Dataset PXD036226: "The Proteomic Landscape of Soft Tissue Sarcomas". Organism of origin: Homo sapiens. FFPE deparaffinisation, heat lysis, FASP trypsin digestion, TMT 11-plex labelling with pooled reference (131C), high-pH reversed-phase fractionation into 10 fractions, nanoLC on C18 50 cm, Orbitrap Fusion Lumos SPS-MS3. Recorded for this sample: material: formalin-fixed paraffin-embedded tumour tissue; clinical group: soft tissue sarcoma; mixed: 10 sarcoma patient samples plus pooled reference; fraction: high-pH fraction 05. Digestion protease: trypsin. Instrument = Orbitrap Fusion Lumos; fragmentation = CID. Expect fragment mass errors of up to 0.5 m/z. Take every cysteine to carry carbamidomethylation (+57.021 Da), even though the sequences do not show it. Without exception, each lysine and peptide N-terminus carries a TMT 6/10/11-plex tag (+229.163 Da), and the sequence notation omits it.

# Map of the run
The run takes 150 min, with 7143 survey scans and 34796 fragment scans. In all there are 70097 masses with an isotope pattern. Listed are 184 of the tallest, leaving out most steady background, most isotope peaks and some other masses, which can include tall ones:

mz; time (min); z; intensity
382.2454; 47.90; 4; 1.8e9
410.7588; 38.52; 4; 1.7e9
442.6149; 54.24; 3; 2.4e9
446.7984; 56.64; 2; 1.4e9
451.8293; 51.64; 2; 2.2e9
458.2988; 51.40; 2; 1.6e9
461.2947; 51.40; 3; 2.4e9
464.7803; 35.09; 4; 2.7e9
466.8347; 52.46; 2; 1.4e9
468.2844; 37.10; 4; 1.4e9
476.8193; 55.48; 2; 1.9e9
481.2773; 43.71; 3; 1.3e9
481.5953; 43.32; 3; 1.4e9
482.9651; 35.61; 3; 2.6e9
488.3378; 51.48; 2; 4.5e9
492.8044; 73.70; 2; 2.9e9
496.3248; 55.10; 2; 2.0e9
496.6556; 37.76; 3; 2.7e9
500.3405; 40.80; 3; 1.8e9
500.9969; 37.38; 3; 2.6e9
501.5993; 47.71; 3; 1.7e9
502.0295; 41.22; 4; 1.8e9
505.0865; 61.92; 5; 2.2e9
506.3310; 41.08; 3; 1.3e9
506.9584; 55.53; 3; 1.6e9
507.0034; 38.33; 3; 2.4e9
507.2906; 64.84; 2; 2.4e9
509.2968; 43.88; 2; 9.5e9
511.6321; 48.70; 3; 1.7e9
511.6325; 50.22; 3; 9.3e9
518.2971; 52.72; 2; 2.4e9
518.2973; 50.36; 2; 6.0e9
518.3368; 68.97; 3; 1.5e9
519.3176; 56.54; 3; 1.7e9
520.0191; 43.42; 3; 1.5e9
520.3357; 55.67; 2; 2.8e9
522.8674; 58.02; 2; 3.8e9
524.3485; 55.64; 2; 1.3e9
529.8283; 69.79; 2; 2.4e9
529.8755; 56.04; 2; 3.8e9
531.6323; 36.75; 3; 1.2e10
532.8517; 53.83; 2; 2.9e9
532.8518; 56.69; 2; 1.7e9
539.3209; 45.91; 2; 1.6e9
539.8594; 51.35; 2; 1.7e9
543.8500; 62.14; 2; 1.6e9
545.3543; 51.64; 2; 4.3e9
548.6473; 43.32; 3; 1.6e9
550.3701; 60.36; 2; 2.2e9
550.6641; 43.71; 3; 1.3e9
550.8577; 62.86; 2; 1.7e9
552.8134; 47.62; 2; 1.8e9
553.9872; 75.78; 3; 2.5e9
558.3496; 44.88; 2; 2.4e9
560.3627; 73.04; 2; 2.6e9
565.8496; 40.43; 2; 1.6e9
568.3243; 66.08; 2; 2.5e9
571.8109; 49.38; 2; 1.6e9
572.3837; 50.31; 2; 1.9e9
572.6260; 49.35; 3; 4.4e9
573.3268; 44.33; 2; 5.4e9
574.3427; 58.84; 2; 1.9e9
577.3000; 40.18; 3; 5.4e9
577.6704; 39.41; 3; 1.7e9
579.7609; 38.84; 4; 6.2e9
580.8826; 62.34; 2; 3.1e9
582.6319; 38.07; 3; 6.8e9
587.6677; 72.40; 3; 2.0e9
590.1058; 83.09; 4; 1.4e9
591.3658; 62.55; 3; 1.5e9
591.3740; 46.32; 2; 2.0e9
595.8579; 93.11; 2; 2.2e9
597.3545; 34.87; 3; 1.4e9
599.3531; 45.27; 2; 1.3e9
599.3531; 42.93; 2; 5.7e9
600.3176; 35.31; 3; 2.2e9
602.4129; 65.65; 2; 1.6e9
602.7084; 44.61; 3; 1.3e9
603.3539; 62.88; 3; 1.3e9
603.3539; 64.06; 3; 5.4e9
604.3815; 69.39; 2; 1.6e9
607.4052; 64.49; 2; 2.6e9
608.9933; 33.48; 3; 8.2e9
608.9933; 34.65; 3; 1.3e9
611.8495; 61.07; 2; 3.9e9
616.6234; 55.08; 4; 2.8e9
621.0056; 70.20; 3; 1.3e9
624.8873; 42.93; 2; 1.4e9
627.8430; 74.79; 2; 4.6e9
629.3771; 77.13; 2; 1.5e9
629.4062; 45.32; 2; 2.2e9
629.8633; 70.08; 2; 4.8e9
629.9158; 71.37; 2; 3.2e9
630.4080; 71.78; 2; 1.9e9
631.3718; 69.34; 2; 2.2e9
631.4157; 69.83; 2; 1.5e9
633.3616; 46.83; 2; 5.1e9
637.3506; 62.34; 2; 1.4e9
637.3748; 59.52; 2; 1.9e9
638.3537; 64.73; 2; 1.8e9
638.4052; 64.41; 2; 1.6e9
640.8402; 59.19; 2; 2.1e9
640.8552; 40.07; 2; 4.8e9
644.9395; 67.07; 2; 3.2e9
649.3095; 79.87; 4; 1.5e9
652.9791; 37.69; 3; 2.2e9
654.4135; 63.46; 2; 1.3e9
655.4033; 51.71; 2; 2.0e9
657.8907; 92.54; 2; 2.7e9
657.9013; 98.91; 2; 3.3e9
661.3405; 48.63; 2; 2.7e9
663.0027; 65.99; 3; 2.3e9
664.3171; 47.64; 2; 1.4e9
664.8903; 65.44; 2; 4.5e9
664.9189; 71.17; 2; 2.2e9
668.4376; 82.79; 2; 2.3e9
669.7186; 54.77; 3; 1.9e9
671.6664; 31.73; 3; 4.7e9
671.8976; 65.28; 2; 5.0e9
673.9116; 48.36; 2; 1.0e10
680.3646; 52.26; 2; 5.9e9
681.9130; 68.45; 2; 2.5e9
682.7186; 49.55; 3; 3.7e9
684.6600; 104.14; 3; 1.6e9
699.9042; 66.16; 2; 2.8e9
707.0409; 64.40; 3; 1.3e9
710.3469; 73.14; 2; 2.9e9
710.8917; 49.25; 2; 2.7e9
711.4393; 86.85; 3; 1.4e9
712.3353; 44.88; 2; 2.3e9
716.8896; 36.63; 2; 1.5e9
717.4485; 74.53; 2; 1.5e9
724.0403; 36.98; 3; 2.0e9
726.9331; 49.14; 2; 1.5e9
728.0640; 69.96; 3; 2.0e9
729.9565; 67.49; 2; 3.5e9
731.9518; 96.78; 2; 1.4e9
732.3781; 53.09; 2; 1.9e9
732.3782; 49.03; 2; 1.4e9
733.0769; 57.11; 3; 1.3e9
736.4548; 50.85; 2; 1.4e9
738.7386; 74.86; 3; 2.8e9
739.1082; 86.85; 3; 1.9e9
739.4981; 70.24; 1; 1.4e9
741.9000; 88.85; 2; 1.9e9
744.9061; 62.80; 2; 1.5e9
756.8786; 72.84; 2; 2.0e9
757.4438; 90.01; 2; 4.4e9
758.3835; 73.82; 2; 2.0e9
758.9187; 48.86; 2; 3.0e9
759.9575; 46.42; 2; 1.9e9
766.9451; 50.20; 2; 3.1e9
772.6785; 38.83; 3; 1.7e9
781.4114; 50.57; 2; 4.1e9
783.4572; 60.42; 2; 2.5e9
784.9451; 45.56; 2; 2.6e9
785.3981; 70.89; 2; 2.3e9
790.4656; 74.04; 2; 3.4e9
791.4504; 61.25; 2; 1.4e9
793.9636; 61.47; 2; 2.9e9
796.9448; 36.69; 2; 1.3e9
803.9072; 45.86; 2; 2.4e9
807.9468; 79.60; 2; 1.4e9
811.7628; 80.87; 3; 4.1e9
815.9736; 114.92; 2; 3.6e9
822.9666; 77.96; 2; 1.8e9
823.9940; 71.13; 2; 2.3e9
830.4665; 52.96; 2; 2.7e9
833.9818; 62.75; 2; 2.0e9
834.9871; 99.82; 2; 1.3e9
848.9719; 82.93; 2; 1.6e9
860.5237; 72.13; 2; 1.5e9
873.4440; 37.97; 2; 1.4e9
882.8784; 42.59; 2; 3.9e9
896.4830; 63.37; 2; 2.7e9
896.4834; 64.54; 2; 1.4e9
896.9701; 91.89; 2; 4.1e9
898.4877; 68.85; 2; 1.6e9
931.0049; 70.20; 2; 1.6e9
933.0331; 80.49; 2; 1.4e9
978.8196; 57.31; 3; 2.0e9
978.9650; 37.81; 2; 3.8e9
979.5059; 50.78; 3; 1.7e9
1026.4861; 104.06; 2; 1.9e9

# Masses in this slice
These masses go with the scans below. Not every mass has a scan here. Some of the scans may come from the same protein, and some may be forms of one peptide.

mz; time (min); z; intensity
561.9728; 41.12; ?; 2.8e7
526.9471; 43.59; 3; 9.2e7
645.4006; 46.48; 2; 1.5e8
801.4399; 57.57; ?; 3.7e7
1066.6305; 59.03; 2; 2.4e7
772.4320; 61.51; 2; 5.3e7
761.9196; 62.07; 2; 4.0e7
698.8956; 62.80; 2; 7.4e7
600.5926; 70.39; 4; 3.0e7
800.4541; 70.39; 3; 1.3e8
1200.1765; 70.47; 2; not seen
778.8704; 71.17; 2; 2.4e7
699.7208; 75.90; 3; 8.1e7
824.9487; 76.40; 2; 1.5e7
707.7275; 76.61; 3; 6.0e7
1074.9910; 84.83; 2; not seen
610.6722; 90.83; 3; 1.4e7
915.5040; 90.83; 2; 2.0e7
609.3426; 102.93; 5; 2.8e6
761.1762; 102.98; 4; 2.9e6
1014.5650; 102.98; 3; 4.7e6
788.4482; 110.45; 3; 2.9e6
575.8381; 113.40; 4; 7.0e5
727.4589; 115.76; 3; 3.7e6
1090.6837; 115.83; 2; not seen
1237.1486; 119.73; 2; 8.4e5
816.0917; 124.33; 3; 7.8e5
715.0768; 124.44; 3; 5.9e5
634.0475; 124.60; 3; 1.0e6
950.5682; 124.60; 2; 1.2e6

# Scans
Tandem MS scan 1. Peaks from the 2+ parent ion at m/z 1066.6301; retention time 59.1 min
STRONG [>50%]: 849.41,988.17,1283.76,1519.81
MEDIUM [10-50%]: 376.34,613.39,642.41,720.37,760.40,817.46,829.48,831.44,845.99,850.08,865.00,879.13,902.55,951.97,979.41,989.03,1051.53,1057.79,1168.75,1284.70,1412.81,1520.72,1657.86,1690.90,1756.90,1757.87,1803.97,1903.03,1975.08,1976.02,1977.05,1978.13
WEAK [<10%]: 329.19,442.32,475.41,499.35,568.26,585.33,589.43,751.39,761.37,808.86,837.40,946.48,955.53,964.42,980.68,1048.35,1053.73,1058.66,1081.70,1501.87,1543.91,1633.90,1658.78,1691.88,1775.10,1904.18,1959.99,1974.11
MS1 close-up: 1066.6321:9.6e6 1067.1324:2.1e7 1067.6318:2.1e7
Fragment ions: no ion series assigned
Proposed peptide: unassigned

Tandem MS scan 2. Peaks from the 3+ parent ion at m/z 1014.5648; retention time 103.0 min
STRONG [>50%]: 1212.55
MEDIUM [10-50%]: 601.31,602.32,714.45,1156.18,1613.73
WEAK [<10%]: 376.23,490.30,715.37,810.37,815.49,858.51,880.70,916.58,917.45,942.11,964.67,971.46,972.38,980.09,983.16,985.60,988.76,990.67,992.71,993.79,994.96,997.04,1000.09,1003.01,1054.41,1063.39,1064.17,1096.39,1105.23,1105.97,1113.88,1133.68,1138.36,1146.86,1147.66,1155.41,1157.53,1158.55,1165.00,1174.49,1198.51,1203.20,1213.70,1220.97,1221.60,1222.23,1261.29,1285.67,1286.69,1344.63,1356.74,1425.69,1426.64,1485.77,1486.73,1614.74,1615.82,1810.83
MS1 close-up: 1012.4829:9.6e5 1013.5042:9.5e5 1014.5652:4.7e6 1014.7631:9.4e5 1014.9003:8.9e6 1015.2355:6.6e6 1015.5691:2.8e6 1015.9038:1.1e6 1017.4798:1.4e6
Fragment ions: {"376.23": "y1 +K", "601.31": "y3 +PQ", "714.45": "y4 +L", "815.49": "y5 +T", "916.58": "y6 +T", "858.51": "b6", "971.46": "b7 +L", "1157.53": "b8 +W", "1285.67": "b9 +Q", "1356.74": "b10 +A", "1485.77": "b11 +E", "1613.73": "b12 +Q", "1165.00": "b19²⁺", "1220.97": "b20²⁺ +L", "1212.55": "b20-H2O²⁺", "602.32": "y3+i", "715.37": "y4+i", "972.38": "b7+i", "1158.55": "b8+i", "1286.69": "b9+i", "1486.73": "b11+i", "1614.74": "b12+i"}
Proposed peptide: GELESILWQAEQPVSQTTTLPQK
Conf.: 0.99

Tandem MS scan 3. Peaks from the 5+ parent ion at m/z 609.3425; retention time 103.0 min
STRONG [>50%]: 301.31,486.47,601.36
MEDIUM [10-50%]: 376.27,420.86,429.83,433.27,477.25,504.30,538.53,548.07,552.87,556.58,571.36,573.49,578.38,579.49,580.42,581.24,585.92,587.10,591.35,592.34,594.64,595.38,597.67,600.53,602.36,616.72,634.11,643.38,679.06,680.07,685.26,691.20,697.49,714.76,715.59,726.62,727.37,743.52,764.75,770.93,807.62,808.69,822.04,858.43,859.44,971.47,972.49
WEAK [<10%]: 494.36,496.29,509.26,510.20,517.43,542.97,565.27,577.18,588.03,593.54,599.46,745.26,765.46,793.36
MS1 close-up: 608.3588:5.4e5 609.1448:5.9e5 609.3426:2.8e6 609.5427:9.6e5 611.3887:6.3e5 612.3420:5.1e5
Fragment ions: {"376.27": "y1 +K", "504.30": "y2 +Q", "601.36": "y3 +P", "301.31": "y3²⁺", "573.49": "y8²⁺", "858.43": "b6", "971.47": "b7 +L", "579.49": "b8²⁺ +W", "679.06": "b10²⁺ +QA", "743.52": "b11²⁺ +E", "807.62": "b12²⁺ +Q", "727.37": "b5-H2O", "602.36": "y3+i", "859.44": "b6+i", "972.49": "b7+i"}
Proposed peptide: GELESILWQAEQPVSQTTTLPQK isolated at M+1
Conf.: 0.90

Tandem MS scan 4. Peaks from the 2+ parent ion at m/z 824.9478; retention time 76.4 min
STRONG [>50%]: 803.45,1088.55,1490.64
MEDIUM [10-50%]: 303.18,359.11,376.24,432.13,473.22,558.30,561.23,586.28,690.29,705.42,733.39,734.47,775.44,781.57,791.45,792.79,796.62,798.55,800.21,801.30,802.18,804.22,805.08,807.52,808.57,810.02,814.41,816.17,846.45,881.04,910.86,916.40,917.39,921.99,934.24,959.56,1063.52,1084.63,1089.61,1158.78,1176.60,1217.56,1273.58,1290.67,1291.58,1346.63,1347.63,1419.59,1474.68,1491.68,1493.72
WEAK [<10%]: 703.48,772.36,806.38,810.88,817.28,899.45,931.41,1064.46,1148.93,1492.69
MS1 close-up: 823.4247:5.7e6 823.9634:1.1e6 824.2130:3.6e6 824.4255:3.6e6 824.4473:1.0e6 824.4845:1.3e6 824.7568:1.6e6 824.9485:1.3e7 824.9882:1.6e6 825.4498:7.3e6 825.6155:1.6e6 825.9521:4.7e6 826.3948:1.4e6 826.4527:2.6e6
Fragment ions: {"303.18": "y2 +QR", "432.13": "y3 +E", "561.23": "y4 +E", "690.29": "y5 +E", "803.45": "y6 +L", "916.40": "y7 +I", "1063.52": "y8 +F", "1176.60": "y9 +L", "1290.67": "y10 +N", "359.11": "b1 +E", "473.22": "b2 +N", "586.28": "b3 +L", "733.39": "b4 +F", "846.45": "b5 +I", "959.56": "b6 +L", "1088.55": "b7 +E", "1217.56": "b8 +E", "1346.63": "b9 +E", "1474.68": "b10 +Q", "899.45": "y7-NH3", "1273.58": "y10-NH3", "558.30": "a3", "705.42": "a4", "816.17": "prec-H2O²⁺", "734.47": "b4+i", "917.39": "y7+i", "1064.46": "y8+i", "1089.61": "b7+i", "1291.58": "y10+i", "1347.63": "b9+i"}
Proposed peptide: ENLFILEEEQR
Conf.: 0.99

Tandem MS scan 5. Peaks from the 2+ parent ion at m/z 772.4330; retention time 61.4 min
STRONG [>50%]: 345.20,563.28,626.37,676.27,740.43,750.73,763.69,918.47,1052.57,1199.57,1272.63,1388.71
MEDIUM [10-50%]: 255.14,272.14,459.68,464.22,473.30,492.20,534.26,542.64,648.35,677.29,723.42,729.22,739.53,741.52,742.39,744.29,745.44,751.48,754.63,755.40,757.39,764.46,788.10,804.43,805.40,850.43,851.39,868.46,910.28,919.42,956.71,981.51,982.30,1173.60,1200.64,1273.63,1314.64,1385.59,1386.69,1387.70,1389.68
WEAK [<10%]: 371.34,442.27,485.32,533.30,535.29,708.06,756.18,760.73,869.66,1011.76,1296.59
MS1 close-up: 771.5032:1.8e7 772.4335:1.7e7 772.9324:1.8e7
Fragment ions: {"272.14": "y2 +PR", "371.34": "y3 +V", "442.27": "y4 +A", "626.37": "y6 +PS", "740.43": "y7 +N", "868.46": "y8 +Q", "981.51": "y9 +L", "1052.57": "y10 +A", "1199.57": "y11 +F", "345.20": "b1 +D", "492.20": "b2 +F", "563.28": "b3 +A", "676.27": "b4 +L", "804.43": "b5 +Q", "918.47": "b6 +N", "1173.60": "b9 +PSA", "1272.63": "b10 +V", "255.14": "y2-NH3", "850.43": "y8-H2O", "851.39": "y8-NH3", "464.22": "a2", "648.35": "a4", "763.69": "prec-H2O²⁺", "677.29": "b4+i", "741.52": "y7+i", "805.40": "b5+i", "919.42": "b6+i", "1200.64": "y11+i", "1273.63": "b10+i"}
Proposed peptide: DFALQNPSAVPR
Conf.: 0.99

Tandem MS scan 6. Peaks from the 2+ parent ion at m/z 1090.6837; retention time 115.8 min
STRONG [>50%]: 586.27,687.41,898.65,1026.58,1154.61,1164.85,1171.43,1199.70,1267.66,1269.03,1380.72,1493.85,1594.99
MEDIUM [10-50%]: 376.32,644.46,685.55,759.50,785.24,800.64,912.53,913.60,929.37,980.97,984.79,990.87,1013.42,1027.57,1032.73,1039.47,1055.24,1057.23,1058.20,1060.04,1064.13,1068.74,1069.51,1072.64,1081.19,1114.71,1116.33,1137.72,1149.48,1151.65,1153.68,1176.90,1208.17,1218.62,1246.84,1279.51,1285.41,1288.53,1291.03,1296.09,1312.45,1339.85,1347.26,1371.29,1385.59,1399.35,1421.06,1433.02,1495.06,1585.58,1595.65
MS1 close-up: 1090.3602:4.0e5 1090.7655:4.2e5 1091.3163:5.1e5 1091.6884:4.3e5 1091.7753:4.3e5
Fragment ions: {"376.32": "y1 +K", "586.27": "y3 +PI", "687.41": "y4 +T", "800.64": "y5 +I", "913.60": "y6 +I", "1267.66": "b9", "1380.72": "b10 +I", "1493.85": "b11 +I", "1594.99": "b12 +T", "1137.72": "y8-NH3", "1026.58": "y7 or b7", "1154.61": "b8 or y8"}
Proposed peptide: NALQELQQIIITPIK
Conf.: 0.99

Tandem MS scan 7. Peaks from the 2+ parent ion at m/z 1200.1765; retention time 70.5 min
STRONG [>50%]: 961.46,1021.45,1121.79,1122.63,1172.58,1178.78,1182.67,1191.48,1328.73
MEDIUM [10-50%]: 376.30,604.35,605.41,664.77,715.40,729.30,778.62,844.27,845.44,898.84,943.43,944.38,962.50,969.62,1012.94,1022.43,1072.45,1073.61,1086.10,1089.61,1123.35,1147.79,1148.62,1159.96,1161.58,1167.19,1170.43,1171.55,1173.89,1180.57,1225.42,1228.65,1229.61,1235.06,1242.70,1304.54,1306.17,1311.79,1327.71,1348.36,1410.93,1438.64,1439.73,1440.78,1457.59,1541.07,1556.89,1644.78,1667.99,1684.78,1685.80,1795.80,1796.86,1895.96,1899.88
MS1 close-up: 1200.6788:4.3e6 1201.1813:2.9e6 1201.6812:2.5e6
Fragment ions: {"376.30": "y1 +K", "604.35": "y3 +VE", "961.46": "y6 +PME", "1171.55": "y8 +PL", "1327.71": "y9 +R", "664.77": "y9²⁺", "729.30": "y10²⁺ +E", "778.62": "y11²⁺ +V", "1684.78": "y12 +E", "1021.45": "y16²⁺", "715.40": "b5", "844.27": "b6 +E", "943.43": "b7 +V", "1072.45": "b8 +E", "1228.65": "b9 +R", "1438.64": "b11 +PL", "1795.80": "b14 +PME", "1191.48": "prec-H2O²⁺", "605.41": "y3+i", "962.50": "y6+i", "1073.61": "b8+i", "1439.73": "b11+i", "1796.86": "b14+i"}
Proposed peptide: EAATLEVERPLPMEVEK
Conf.: 0.99

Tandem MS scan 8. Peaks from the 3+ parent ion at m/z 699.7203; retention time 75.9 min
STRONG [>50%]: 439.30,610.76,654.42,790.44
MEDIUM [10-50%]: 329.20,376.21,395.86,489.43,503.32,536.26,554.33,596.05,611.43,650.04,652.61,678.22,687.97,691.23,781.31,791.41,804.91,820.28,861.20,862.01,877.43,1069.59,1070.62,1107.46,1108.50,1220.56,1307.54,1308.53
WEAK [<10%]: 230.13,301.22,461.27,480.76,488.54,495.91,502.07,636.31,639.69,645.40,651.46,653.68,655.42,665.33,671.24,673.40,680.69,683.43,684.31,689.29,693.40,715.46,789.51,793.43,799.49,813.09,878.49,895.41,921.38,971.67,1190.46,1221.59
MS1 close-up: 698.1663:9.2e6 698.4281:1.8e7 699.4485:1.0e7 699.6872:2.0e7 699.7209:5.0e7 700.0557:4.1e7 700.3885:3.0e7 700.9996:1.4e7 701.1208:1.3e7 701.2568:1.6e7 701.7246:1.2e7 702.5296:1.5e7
Fragment ions: {"376.21": "y1 +K", "536.26": "y2 +C", "665.33": "y3 +E", "793.43": "b5", "652.61": "b10²⁺", "781.31": "b12²⁺ +EE", "480.76": "b7-H2O²⁺", "596.05": "y8²⁺ or b9²⁺", "804.91": "y12-NH3²⁺ or y12-H2O²⁺", "861.20": "y13-H2O²⁺ or b13²⁺"}
Proposed peptide: ELASYNAIVLEECK
Conf.: 0.75
Competing matches: something unlisted (prob. 0.25)

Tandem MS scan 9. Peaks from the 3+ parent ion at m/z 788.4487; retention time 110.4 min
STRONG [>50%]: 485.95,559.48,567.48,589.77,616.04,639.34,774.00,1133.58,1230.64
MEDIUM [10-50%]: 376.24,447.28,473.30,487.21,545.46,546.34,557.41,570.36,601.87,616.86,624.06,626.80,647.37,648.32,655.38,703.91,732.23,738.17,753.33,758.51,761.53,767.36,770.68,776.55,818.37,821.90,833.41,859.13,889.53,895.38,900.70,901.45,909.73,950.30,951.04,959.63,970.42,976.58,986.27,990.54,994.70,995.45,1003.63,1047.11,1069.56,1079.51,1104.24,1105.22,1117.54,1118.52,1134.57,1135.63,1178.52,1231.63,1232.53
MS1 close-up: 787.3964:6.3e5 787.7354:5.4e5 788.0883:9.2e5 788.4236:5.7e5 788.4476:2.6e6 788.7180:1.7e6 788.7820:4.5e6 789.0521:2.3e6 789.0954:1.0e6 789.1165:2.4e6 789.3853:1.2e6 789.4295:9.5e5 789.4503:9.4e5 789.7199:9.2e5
Fragment ions: {"376.24": "y1 +K", "447.28": "y2 +A", "546.34": "y3 +V", "647.37": "y4 +T", "776.55": "y5 +Q(deam)", "889.53": "y6 +L", "1133.58": "y8 +PM(ox)", "567.48": "y8²⁺", "624.06": "y9²⁺ +L", "557.41": "b3 +VLD", "833.41": "b5 +FE", "970.42": "b6 +H", "485.95": "b6²⁺", "1117.54": "b7 +F", "559.48": "b7²⁺", "1230.64": "b8 +L", "616.04": "b8²⁺", "738.17": "b10²⁺ +PM(ox)", "859.13": "b12²⁺ +LQ(deam)", "909.73": "b13²⁺ +T", "994.70": "b15²⁺ +VA", "655.38": "b9-H2O²⁺", "648.32": "y4+i", "1118.52": "b7+i", "1134.57": "y8+i", "1231.63": "b8+i"}
Proposed peptide: VLDFEHFLPM(ox)LQ(deam)TVAK
Conf.: 0.80
Competing matches: VLDFEHFLP(ox)MLQ(deam)TVAK (prob. 0.20)

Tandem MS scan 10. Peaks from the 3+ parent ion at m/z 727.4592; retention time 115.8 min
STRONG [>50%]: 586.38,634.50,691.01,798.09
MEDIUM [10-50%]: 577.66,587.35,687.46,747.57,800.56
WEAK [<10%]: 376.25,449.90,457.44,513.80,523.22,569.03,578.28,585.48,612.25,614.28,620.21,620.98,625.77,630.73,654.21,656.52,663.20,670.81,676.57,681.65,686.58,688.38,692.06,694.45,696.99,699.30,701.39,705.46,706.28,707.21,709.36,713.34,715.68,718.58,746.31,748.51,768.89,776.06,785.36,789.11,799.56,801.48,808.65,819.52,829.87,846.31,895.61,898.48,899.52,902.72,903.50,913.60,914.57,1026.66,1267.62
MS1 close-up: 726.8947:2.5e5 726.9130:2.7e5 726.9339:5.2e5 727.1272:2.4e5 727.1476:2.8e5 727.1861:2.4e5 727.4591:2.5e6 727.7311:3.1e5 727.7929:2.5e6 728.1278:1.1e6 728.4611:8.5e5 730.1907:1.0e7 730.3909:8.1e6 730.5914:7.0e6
Same neutral mass as scan 6, at another charge and at about the same time. Recurring here: that scan's b9, y1, y3, y4, y5 and y6.
Fragment ions: {"376.25": "y1 +K", "586.38": "y3 +PI", "687.46": "y4 +T", "800.56": "y5 +I", "913.60": "y6 +I", "457.44": "y6²⁺", "656.52": "b4", "785.36": "b5 +E", "898.48": "b6 +L", "1267.62": "b9 +QQI", "634.50": "b9²⁺", "691.01": "b10²⁺ +I", "747.57": "b11²⁺ +I", "798.09": "b12²⁺ +T", "577.66": "b8²⁺ or y8²⁺", "587.35": "y3+i", "688.38": "y4+i", "801.48": "y5+i", "899.52": "b6+i", "914.57": "y6+i"}
Proposed peptide: NALQELQQIIITPIK
Conf.: 0.99

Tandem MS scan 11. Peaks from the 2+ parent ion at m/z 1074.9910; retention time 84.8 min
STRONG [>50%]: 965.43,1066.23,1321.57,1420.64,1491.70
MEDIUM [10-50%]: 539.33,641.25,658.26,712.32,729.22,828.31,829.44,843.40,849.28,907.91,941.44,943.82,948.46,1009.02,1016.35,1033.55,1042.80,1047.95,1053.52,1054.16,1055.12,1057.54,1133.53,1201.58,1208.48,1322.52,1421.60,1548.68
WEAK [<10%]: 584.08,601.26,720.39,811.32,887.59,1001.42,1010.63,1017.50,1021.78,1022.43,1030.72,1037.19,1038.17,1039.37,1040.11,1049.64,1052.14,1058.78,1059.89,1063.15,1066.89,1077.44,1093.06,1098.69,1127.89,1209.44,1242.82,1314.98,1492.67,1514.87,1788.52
Fragment ions: {"658.26": "y6", "729.22": "y7 +A", "828.31": "y8 +V", "941.44": "y9 +L", "1201.58": "y11 +EM", "720.39": "b4", "849.28": "b5 +E", "948.46": "b6 +V", "1077.44": "b7 +E", "1208.48": "b8 +M", "1321.57": "b9 +L", "1420.64": "b10 +V", "1491.70": "b11 +A", "1548.68": "b12 +G", "843.40": "b13²⁺ +H", "907.91": "b14²⁺ +E", "965.43": "b15²⁺ +D", "1009.02": "b16²⁺ +S", "584.08": "y5-NH3", "641.25": "y6-NH3", "811.32": "y8-NH3", "1049.64": "a7", "601.26": "y5 or y11²⁺", "1066.23": "prec-H2O²⁺", "1066.89": "prec-NH3²⁺", "1209.44": "b8+i", "1322.52": "b9+i", "1421.60": "b10+i", "1492.67": "b11+i"}
Proposed peptide: MTEEEVEMLVAGHEDSN
Conf.: 0.99

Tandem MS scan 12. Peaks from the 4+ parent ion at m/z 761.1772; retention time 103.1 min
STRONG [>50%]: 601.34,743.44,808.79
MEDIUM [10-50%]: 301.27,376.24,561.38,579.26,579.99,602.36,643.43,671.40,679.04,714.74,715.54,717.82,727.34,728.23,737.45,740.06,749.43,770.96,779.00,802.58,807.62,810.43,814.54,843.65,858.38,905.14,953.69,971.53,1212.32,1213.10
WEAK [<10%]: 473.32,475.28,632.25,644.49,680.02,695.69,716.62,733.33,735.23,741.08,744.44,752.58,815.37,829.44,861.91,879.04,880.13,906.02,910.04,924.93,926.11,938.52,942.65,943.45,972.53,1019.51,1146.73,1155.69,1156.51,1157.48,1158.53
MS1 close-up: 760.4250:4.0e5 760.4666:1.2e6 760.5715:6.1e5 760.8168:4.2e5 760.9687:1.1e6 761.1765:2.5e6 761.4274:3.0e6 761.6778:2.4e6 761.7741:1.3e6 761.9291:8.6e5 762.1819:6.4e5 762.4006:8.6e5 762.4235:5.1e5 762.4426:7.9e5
Same neutral mass as scan 2, in a different charge state and at about the same time. The peaks in common include that scan's b6, b7, b8, y1 and y3.
Fragment ions: {"376.24": "y1 +K", "601.34": "y3 +PQ", "301.27": "y3²⁺", "714.74": "y11²⁺", "779.00": "y12²⁺ +Q", "843.65": "y13²⁺ +E", "879.04": "y14²⁺ +A", "858.38": "b6", "971.53": "b7 +L", "1157.48": "b8 +W", "679.04": "b10²⁺ +QA", "743.44": "b11²⁺ +E", "807.62": "b12²⁺ +Q", "727.34": "b5-H2O", "1155.69": "b19-H2O²⁺", "1212.32": "b20-H2O²⁺", "602.36": "y3+i", "972.53": "b7+i", "1158.53": "b8+i"}
Proposed peptide: GELESILWQAEQPVSQTTTLPQK
Conf.: 0.90

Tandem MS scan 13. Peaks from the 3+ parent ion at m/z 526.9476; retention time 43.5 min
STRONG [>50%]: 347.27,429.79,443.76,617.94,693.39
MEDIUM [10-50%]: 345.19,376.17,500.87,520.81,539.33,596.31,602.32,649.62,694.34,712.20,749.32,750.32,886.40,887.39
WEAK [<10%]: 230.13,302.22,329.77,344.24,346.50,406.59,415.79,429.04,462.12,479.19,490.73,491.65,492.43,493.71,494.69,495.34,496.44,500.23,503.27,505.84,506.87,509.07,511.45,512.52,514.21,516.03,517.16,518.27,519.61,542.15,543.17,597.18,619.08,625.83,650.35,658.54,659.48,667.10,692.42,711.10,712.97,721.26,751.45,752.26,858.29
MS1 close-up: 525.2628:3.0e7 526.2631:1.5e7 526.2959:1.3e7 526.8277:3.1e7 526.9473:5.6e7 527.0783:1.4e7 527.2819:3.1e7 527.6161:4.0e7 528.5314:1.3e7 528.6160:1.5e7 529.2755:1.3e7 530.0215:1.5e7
Fragment ions: {"376.17": "y1 +K", "539.33": "y2 +Y", "596.31": "y3 +G", "693.39": "y4 +P", "347.27": "y4²⁺", "415.79": "y5²⁺ +H", "617.94": "y8²⁺ +PCF", "345.19": "b1 +D", "749.32": "b4 +PCF", "886.40": "b5 +H", "443.76": "b5²⁺", "520.81": "b7²⁺ +PG", "602.32": "b3 or b8²⁺", "597.18": "y3+i", "694.34": "y4+i", "750.32": "b4+i", "887.39": "b5+i"}
Proposed peptide: DPCFHPGYK
Conf.: 0.99

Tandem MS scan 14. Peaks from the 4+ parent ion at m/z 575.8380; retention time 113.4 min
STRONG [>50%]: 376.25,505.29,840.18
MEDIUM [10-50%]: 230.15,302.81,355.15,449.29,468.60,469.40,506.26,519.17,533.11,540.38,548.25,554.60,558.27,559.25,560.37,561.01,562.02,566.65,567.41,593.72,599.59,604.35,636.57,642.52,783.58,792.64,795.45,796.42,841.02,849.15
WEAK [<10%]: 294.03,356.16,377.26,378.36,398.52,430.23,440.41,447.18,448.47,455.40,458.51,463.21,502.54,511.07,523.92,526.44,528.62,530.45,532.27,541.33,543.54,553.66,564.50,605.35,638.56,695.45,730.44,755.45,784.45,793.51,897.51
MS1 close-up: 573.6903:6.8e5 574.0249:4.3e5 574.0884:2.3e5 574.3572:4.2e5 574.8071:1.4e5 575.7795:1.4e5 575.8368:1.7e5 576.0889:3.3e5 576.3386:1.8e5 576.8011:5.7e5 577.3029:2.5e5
Fragment ions: {"376.25": "y1 +K", "505.29": "y2 +E", "604.35": "y3 +V", "302.81": "y3²⁺", "636.57": "y10²⁺", "642.52": "b3 +WLL", "755.45": "b4 +L", "792.64": "b12²⁺", "849.15": "b13²⁺ +I", "897.51": "b5-H2O", "783.58": "b12-H2O²⁺", "840.18": "b13-H2O²⁺", "377.26": "y1+i", "506.26": "y2+i", "605.35": "y3+i"}
Proposed peptide: WLLLCNPGLADTIVEK
Conf.: 0.99

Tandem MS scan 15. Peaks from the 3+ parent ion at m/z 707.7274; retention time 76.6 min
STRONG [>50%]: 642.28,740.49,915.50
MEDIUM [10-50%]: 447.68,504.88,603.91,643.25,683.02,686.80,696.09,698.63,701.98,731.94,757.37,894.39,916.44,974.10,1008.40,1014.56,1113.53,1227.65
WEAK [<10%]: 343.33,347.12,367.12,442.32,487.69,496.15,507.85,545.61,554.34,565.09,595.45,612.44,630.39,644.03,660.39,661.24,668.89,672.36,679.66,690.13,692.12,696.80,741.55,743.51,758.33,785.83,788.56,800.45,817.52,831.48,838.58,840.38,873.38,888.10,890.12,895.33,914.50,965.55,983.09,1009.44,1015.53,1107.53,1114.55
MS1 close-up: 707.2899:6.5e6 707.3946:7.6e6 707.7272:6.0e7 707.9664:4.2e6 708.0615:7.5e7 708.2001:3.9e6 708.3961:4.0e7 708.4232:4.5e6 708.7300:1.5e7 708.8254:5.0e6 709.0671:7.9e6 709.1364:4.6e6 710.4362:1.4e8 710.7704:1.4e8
Fragment ions: {"347.12": "y3 +GDR", "642.28": "y6 +PVV", "757.37": "y7 +D", "894.39": "y8 +H", "447.68": "y8²⁺", "1008.40": "y9 +N", "504.88": "y9²⁺", "1107.53": "y10 +V", "554.34": "y10²⁺", "603.91": "y11²⁺ +V", "661.24": "y12²⁺ +D", "840.38": "y16²⁺", "890.12": "y17²⁺ +V", "343.33": "b1 +L", "442.32": "b2 +V", "630.39": "b4 +TS", "743.51": "b5 +I", "800.45": "b6 +G", "915.50": "b7 +D", "1014.56": "b8 +V", "1113.53": "b9 +V", "1227.65": "b10 +N", "683.02": "b11²⁺ +H", "740.49": "b12²⁺ +D", "838.58": "b14²⁺ +PV", "888.10": "b15²⁺ +V", "974.10": "b17²⁺ +GD", "701.98": "prec-H2O³⁺", "643.25": "y6+i", "758.33": "y7+i", "895.33": "y8+i", "1009.44": "y9+i", "1015.53": "b8+i", "1114.55": "b9+i"}
Proposed peptide: LVTSIGDVVNHDPVVGDR
Conf.: 0.99

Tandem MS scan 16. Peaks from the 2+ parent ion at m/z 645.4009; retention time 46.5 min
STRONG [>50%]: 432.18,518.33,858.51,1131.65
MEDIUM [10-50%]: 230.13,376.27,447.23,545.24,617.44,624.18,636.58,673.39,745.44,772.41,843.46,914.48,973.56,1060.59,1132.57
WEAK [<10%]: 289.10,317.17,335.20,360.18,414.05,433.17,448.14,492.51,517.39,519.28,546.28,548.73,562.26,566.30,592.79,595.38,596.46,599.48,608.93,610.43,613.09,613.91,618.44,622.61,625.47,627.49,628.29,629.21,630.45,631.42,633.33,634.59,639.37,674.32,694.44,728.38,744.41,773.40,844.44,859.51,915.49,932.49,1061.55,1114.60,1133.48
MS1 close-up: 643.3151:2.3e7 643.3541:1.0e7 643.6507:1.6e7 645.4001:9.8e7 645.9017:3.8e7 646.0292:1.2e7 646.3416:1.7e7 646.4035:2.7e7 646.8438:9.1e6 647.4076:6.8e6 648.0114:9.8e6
Fragment ions: {"376.27": "y1 +K", "447.23": "y2 +A", "518.33": "y3 +A", "617.44": "y4 +V", "745.44": "y5 +Q", "858.51": "y6 +L", "973.56": "y7 +D", "317.17": "b1 +S", "432.18": "b2 +D", "545.24": "b3 +L", "673.39": "b4 +Q", "772.41": "b5 +V", "843.46": "b6 +A", "914.48": "b7 +A", "728.38": "y5-NH3", "289.10": "a1", "517.39": "a3", "744.41": "a5", "636.58": "prec-H2O²⁺", "433.17": "b2+i", "448.14": "y2+i", "519.28": "y3+i", "546.28": "b3+i", "618.44": "y4+i", "674.32": "b4+i", "773.40": "b5+i", "844.44": "b6+i", "859.51": "y6+i", "915.49": "b7+i"}
Proposed peptide: SDLQVAAK
Conf.: 0.99

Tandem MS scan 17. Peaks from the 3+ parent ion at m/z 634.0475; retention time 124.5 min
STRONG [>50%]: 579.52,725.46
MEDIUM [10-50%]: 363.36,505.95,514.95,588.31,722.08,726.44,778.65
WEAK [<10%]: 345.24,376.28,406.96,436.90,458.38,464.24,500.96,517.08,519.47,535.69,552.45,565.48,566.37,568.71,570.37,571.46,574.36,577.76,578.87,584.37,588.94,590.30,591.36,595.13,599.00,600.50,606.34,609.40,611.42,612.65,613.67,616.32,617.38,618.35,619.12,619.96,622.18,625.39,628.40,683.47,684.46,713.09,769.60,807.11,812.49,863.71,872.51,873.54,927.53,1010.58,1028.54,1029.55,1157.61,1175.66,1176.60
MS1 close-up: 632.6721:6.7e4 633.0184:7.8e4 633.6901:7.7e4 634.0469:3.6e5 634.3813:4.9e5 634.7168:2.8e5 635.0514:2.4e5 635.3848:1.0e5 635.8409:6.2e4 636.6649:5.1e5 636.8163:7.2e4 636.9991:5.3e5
Fragment ions: {"345.24": "y3 +GLR", "458.38": "y4 +L", "628.40": "y6 +GL", "725.46": "y7 +P", "363.36": "y7²⁺", "872.51": "y8 +F", "436.90": "y8²⁺", "609.40": "y11²⁺ +EDT", "570.37": "b4", "683.47": "b5 +L", "812.49": "b6 +E", "927.53": "b7 +D", "1028.54": "b8 +T", "514.95": "b8²⁺", "1175.66": "b9 +F", "588.31": "b9²⁺", "722.08": "b12²⁺ +PGL", "778.65": "b13²⁺ +L", "807.11": "b14²⁺ +G", "552.45": "b4-H2O", "1010.58": "b8-H2O", "505.95": "b8-H2O²⁺", "579.52": "b9-H2O²⁺", "684.46": "b5+i", "726.44": "y7+i", "873.54": "y8+i", "1029.55": "b8+i", "1176.60": "b9+i"}
Proposed peptide: VAGLLEDTFPGLLGLR
Conf.: 0.99

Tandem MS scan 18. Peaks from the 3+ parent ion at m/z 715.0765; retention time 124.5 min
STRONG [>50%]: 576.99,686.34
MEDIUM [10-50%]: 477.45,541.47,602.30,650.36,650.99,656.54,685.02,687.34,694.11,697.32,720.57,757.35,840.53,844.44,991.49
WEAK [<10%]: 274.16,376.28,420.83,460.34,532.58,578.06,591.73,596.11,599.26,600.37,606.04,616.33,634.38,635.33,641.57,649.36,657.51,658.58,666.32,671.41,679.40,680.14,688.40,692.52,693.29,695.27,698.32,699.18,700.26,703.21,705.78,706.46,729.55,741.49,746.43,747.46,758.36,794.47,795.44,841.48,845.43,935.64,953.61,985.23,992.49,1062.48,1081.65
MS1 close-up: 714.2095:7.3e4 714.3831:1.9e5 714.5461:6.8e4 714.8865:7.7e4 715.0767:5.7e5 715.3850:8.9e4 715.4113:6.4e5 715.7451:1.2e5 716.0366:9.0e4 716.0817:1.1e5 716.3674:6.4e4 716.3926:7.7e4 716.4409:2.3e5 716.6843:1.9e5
Fragment ions: {"274.16": "y2 +VR", "460.34": "y4 +N(deam)A", "686.34": "y6 +PE", "757.35": "y7 +A", "844.44": "y8 +S", "991.49": "y9 +F", "1062.48": "y10 +A", "541.47": "b3 +VVL", "741.49": "b5 +AE", "840.53": "b6 +V", "953.61": "b7 +I", "477.45": "b7²⁺", "1081.65": "b8 +Q", "576.99": "b9²⁺ +A", "650.36": "b10²⁺ +F", "694.11": "b11²⁺ +S", "685.02": "b11-H2O²⁺", "720.57": "b12-H2O²⁺", "687.34": "y6+i", "758.36": "y7+i", "841.48": "b6+i", "845.43": "y8+i", "992.49": "y9+i"}
Proposed peptide: VVLAEVIQAFSAPEN(deam)AVR
Conf.: 0.95

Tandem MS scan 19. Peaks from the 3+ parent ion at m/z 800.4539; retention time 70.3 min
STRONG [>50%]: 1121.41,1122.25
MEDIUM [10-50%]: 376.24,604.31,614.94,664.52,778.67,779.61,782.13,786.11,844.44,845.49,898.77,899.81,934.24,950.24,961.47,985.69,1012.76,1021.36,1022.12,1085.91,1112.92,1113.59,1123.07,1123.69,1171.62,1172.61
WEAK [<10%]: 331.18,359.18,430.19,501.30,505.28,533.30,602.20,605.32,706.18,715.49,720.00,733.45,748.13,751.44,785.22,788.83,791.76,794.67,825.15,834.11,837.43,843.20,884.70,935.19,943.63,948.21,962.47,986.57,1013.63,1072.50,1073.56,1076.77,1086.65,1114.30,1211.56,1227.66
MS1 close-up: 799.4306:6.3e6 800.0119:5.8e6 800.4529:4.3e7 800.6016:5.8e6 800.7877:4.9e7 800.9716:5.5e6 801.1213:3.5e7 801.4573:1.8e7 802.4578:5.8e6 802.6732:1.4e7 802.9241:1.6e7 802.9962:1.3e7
Same neutral mass as scan 7, at another charge and at about the same time. The peaks in common include scan 7's b8, y1, y3, y6, y8, y9²⁺, y11²⁺ and y16²⁺.
Fragment ions: {"376.24": "y1 +K", "505.28": "y2 +E", "604.31": "y3 +V", "733.45": "y4 +E", "961.47": "y6 +PM", "1171.62": "y8 +PL", "664.52": "y9²⁺ +R", "778.67": "y11²⁺ +VE", "843.20": "y12²⁺ +E", "950.24": "y14²⁺ +TL", "985.69": "y15²⁺ +A", "1021.36": "y16²⁺ +A", "359.18": "b1 +E", "430.19": "b2 +A", "501.30": "b3 +A", "602.20": "b4 +T", "844.44": "b6 +LE", "943.63": "b7 +V", "1072.50": "b8 +E", "614.94": "b9²⁺ +R", "898.77": "b14²⁺", "948.21": "b15²⁺ +V", "331.18": "a1", "1012.76": "b16²⁺ or y16-NH3²⁺", "794.67": "prec-H2O³⁺", "605.32": "y3+i", "845.49": "b6+i", "962.47": "y6+i", "1073.56": "b8+i", "1172.61": "y8+i"}
Proposed peptide: EAATLEVERPLPMEVEK
Conf.: 0.99

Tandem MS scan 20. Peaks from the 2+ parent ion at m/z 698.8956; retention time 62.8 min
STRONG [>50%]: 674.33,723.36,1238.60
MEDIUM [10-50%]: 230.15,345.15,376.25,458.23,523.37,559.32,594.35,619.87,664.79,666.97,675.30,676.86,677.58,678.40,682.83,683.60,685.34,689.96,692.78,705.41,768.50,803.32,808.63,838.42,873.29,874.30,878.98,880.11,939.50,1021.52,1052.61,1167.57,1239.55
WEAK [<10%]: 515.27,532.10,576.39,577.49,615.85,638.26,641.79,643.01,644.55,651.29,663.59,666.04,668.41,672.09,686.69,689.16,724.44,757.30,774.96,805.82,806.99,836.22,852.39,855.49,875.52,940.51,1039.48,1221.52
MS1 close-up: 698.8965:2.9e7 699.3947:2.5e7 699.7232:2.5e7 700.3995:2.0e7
Fragment ions: {"376.25": "y1 +K", "523.37": "y2 +F", "594.35": "y3 +A", "723.36": "y4 +E", "838.42": "y5 +D", "939.50": "y6 +T", "1052.61": "y7 +I", "345.15": "b1 +D", "458.23": "b2 +I", "559.32": "b3 +T", "674.33": "b4 +D", "803.32": "b5 +E", "874.30": "b6 +A", "1021.52": "b7 +F", "576.39": "y3-H2O", "705.41": "y4-H2O", "689.96": "prec-H2O²⁺", "675.30": "b4+i", "724.44": "y4+i", "940.51": "y6+i"}
Proposed peptide: DITDEAFK
Conf.: 0.99

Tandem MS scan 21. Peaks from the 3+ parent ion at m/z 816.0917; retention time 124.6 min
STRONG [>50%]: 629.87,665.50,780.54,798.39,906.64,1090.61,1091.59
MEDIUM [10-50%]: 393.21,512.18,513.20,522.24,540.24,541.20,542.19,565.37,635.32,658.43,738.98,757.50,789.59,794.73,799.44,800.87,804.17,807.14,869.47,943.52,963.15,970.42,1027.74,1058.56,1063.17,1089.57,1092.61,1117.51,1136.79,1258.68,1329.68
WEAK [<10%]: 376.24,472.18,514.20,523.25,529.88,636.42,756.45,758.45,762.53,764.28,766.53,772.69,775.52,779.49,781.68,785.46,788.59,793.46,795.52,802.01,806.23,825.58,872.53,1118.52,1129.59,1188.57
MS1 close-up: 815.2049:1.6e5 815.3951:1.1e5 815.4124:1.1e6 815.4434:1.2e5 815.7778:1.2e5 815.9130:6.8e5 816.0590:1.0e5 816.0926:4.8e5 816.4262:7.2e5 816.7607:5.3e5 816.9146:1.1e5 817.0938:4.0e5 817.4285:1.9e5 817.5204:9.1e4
Fragment ions: {"393.21": "y3 +AM(ox)R", "522.24": "y4 +E", "635.32": "y5 +L", "798.39": "y6 +Y", "869.47": "y7 +A", "970.42": "y8 +T", "1117.51": "y9 +F", "1188.57": "y10 +A", "658.43": "b4", "757.50": "b5 +V", "872.53": "b6 +D", "943.52": "b7 +A", "1058.56": "b8 +D", "1129.59": "b9 +A", "565.37": "b9²⁺", "1258.68": "b10 +E", "629.87": "b10²⁺", "1329.68": "b11 +A", "665.50": "b11²⁺", "738.98": "b12²⁺ +F", "789.59": "b13²⁺ +T", "906.64": "b15²⁺ +AY", "963.15": "b16²⁺ +L", "1027.74": "b17²⁺ +E", "1063.17": "b18²⁺ +A", "1136.79": "b19²⁺ +M(ox)", "780.54": "b13-H2O²⁺", "523.25": "y4+i", "636.42": "y5+i", "758.45": "b5+i", "799.44": "y6+i", "1118.52": "y9+i"}
Proposed peptide: LTTLVDADAEAFTAYLEAM(ox)R
Conf.: 0.99

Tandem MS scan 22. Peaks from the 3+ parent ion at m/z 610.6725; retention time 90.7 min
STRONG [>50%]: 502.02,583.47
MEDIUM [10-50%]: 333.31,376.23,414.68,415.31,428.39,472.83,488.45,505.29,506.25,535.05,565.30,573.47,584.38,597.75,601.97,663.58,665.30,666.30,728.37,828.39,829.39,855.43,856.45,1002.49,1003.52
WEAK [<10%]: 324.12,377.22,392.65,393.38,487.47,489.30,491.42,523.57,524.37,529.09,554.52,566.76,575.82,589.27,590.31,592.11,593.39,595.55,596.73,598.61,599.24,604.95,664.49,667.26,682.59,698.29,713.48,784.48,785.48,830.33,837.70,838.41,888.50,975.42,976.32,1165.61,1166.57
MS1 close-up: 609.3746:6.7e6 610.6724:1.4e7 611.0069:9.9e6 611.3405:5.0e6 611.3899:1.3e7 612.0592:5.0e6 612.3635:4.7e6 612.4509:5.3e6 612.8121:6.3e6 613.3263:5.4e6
Fragment ions: {"376.23": "y1 +K", "505.29": "y2 +E", "665.30": "y3 +C", "333.31": "y3²⁺", "828.39": "y4 +Y", "414.68": "y4²⁺", "975.42": "y5 +F", "488.45": "y5²⁺", "523.57": "y6²⁺ +A", "713.48": "b5", "784.48": "b6 +A", "392.65": "b6²⁺", "855.43": "b7 +A", "428.39": "b7²⁺", "1002.49": "b8 +F", "502.02": "b8²⁺", "1165.61": "b9 +Y", "583.47": "b9²⁺", "663.58": "b10²⁺ +C", "377.22": "y1+i", "506.25": "y2+i", "666.30": "y3+i", "829.39": "y4+i", "856.45": "b7+i", "1166.57": "b9+i"}
Proposed peptide: ALLDAAAFYCEK
Conf.: 0.99

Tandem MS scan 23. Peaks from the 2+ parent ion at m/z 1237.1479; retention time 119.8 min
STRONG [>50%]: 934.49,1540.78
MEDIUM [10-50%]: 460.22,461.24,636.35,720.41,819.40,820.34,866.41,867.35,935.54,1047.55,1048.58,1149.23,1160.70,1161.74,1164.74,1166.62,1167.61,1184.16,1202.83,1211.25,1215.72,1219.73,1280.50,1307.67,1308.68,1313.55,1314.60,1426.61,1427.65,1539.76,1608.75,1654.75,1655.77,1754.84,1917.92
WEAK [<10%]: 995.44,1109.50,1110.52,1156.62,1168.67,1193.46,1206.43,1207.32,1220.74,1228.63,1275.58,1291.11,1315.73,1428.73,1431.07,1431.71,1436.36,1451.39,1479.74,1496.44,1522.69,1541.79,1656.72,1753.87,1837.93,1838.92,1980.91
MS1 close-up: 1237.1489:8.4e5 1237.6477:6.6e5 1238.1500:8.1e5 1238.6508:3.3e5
Fragment ions: {"636.35": "y6", "866.41": "y8 +TE", "995.44": "y9 +E", "1109.50": "y10 +N", "1166.62": "y11 +G", "1313.55": "y12 +F", "1426.61": "y13 +L", "1539.76": "y14 +I", "1654.75": "y15 +D", "1753.87": "y16 +V", "460.22": "b2 +VM", "720.41": "b4 +PY", "819.40": "b5 +V", "934.49": "b6 +D", "1047.55": "b7 +I", "1160.70": "b8 +L", "1307.67": "b9 +F", "1837.93": "b14", "1522.69": "y14-NH3", "461.24": "b2+i", "820.34": "b5+i", "867.35": "y8+i", "935.54": "b6+i", "1048.58": "b7+i", "1110.52": "y10+i", "1167.61": "y11+i", "1838.92": "b14+i"}
Proposed peptide: VMPYVDILFGNETEAATFAR
Conf.: 0.99

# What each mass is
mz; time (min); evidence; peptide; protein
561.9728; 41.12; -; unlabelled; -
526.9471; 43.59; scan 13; DPCFHPGYK; ENTPD1
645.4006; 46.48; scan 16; SDLQVAAK; FTCD
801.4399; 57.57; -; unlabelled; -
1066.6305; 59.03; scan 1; unlabelled; -
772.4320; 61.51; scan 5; DFALQNPSAVPR; IGFALS
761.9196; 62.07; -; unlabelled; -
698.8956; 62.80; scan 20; DITDEAFK; FTCD
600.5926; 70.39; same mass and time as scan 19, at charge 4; EAATLEVERPLPMEVEK; HDGF
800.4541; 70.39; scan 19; EAATLEVERPLPMEVEK; HDGF
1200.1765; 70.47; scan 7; EAATLEVERPLPMEVEK; HDGF
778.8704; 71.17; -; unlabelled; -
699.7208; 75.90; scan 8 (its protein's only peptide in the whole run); ELASYNAIVLEECK (uncertain); CDY2A, if the peptide is right (rests on one peptide)
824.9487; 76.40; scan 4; ENLFILEEEQR; FTCD
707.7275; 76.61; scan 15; LVTSIGDVVNHDPVVGDR; PYGB
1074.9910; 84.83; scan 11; MTEEEVEMLVAGHEDSN; MYL6
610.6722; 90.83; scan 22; ALLDAAAFYCEK; FTCD
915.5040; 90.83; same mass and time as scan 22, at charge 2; ALLDAAAFYCEK; FTCD
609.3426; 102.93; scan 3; GELESILWQAEQPVSQTTTLPQK isolated at M+1; PTGIS
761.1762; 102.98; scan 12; GELESILWQAEQPVSQTTTLPQK; PTGIS
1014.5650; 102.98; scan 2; GELESILWQAEQPVSQTTTLPQK; PTGIS
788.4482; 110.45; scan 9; VLDFEHFLPM(ox)LQ(deam)TVAK (site uncertain); MYL6
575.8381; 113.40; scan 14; WLLLCNPGLADTIVEK; PYGB
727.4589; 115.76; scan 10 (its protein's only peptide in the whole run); NALQELQQIIITPIK; SAMD4B (rests on one peptide)
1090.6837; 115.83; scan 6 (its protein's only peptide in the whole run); NALQELQQIIITPIK; SAMD4B (rests on one peptide)
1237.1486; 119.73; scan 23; VMPYVDILFGNETEAATFAR; ADK
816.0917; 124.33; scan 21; LTTLVDADAEAFTAYLEAM(ox)R; FTCD
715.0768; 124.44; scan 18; VVLAEVIQAFSAPEN(deam)AVR; C12orf57
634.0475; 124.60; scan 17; VAGLLEDTFPGLLGLR; IGFALS
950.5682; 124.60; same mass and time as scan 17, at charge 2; VAGLLEDTFPGLLGLR; IGFALS

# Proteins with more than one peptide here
- Scans 4, 16, 20, 21 and 22: 5 peptides of Formimidoyltransferase-cyclodeaminase (FTCD, O95954). These scans cover residues 277-299, 405-424, 478-485 and 504-511 of its 541 residues.
- Scans 5 and 17: 2 peptides of Insulin-like growth factor-binding protein complex acid labile subunit (IGFALS, P35858). These scans cover residues 278-293 and 549-560 of its 605 residues.
- Scans 9 and 11: 2 peptides of Myosin light polypeptide 6 (MYL6, P60660). These scans cover residues 64-79 and 120-136 of its 151 residues.
- Scans 14 and 15: 2 peptides of Glycogen phosphorylase, brain form (PYGB, P11216). These scans cover residues 492-507 and 623-640 of its 843 residues.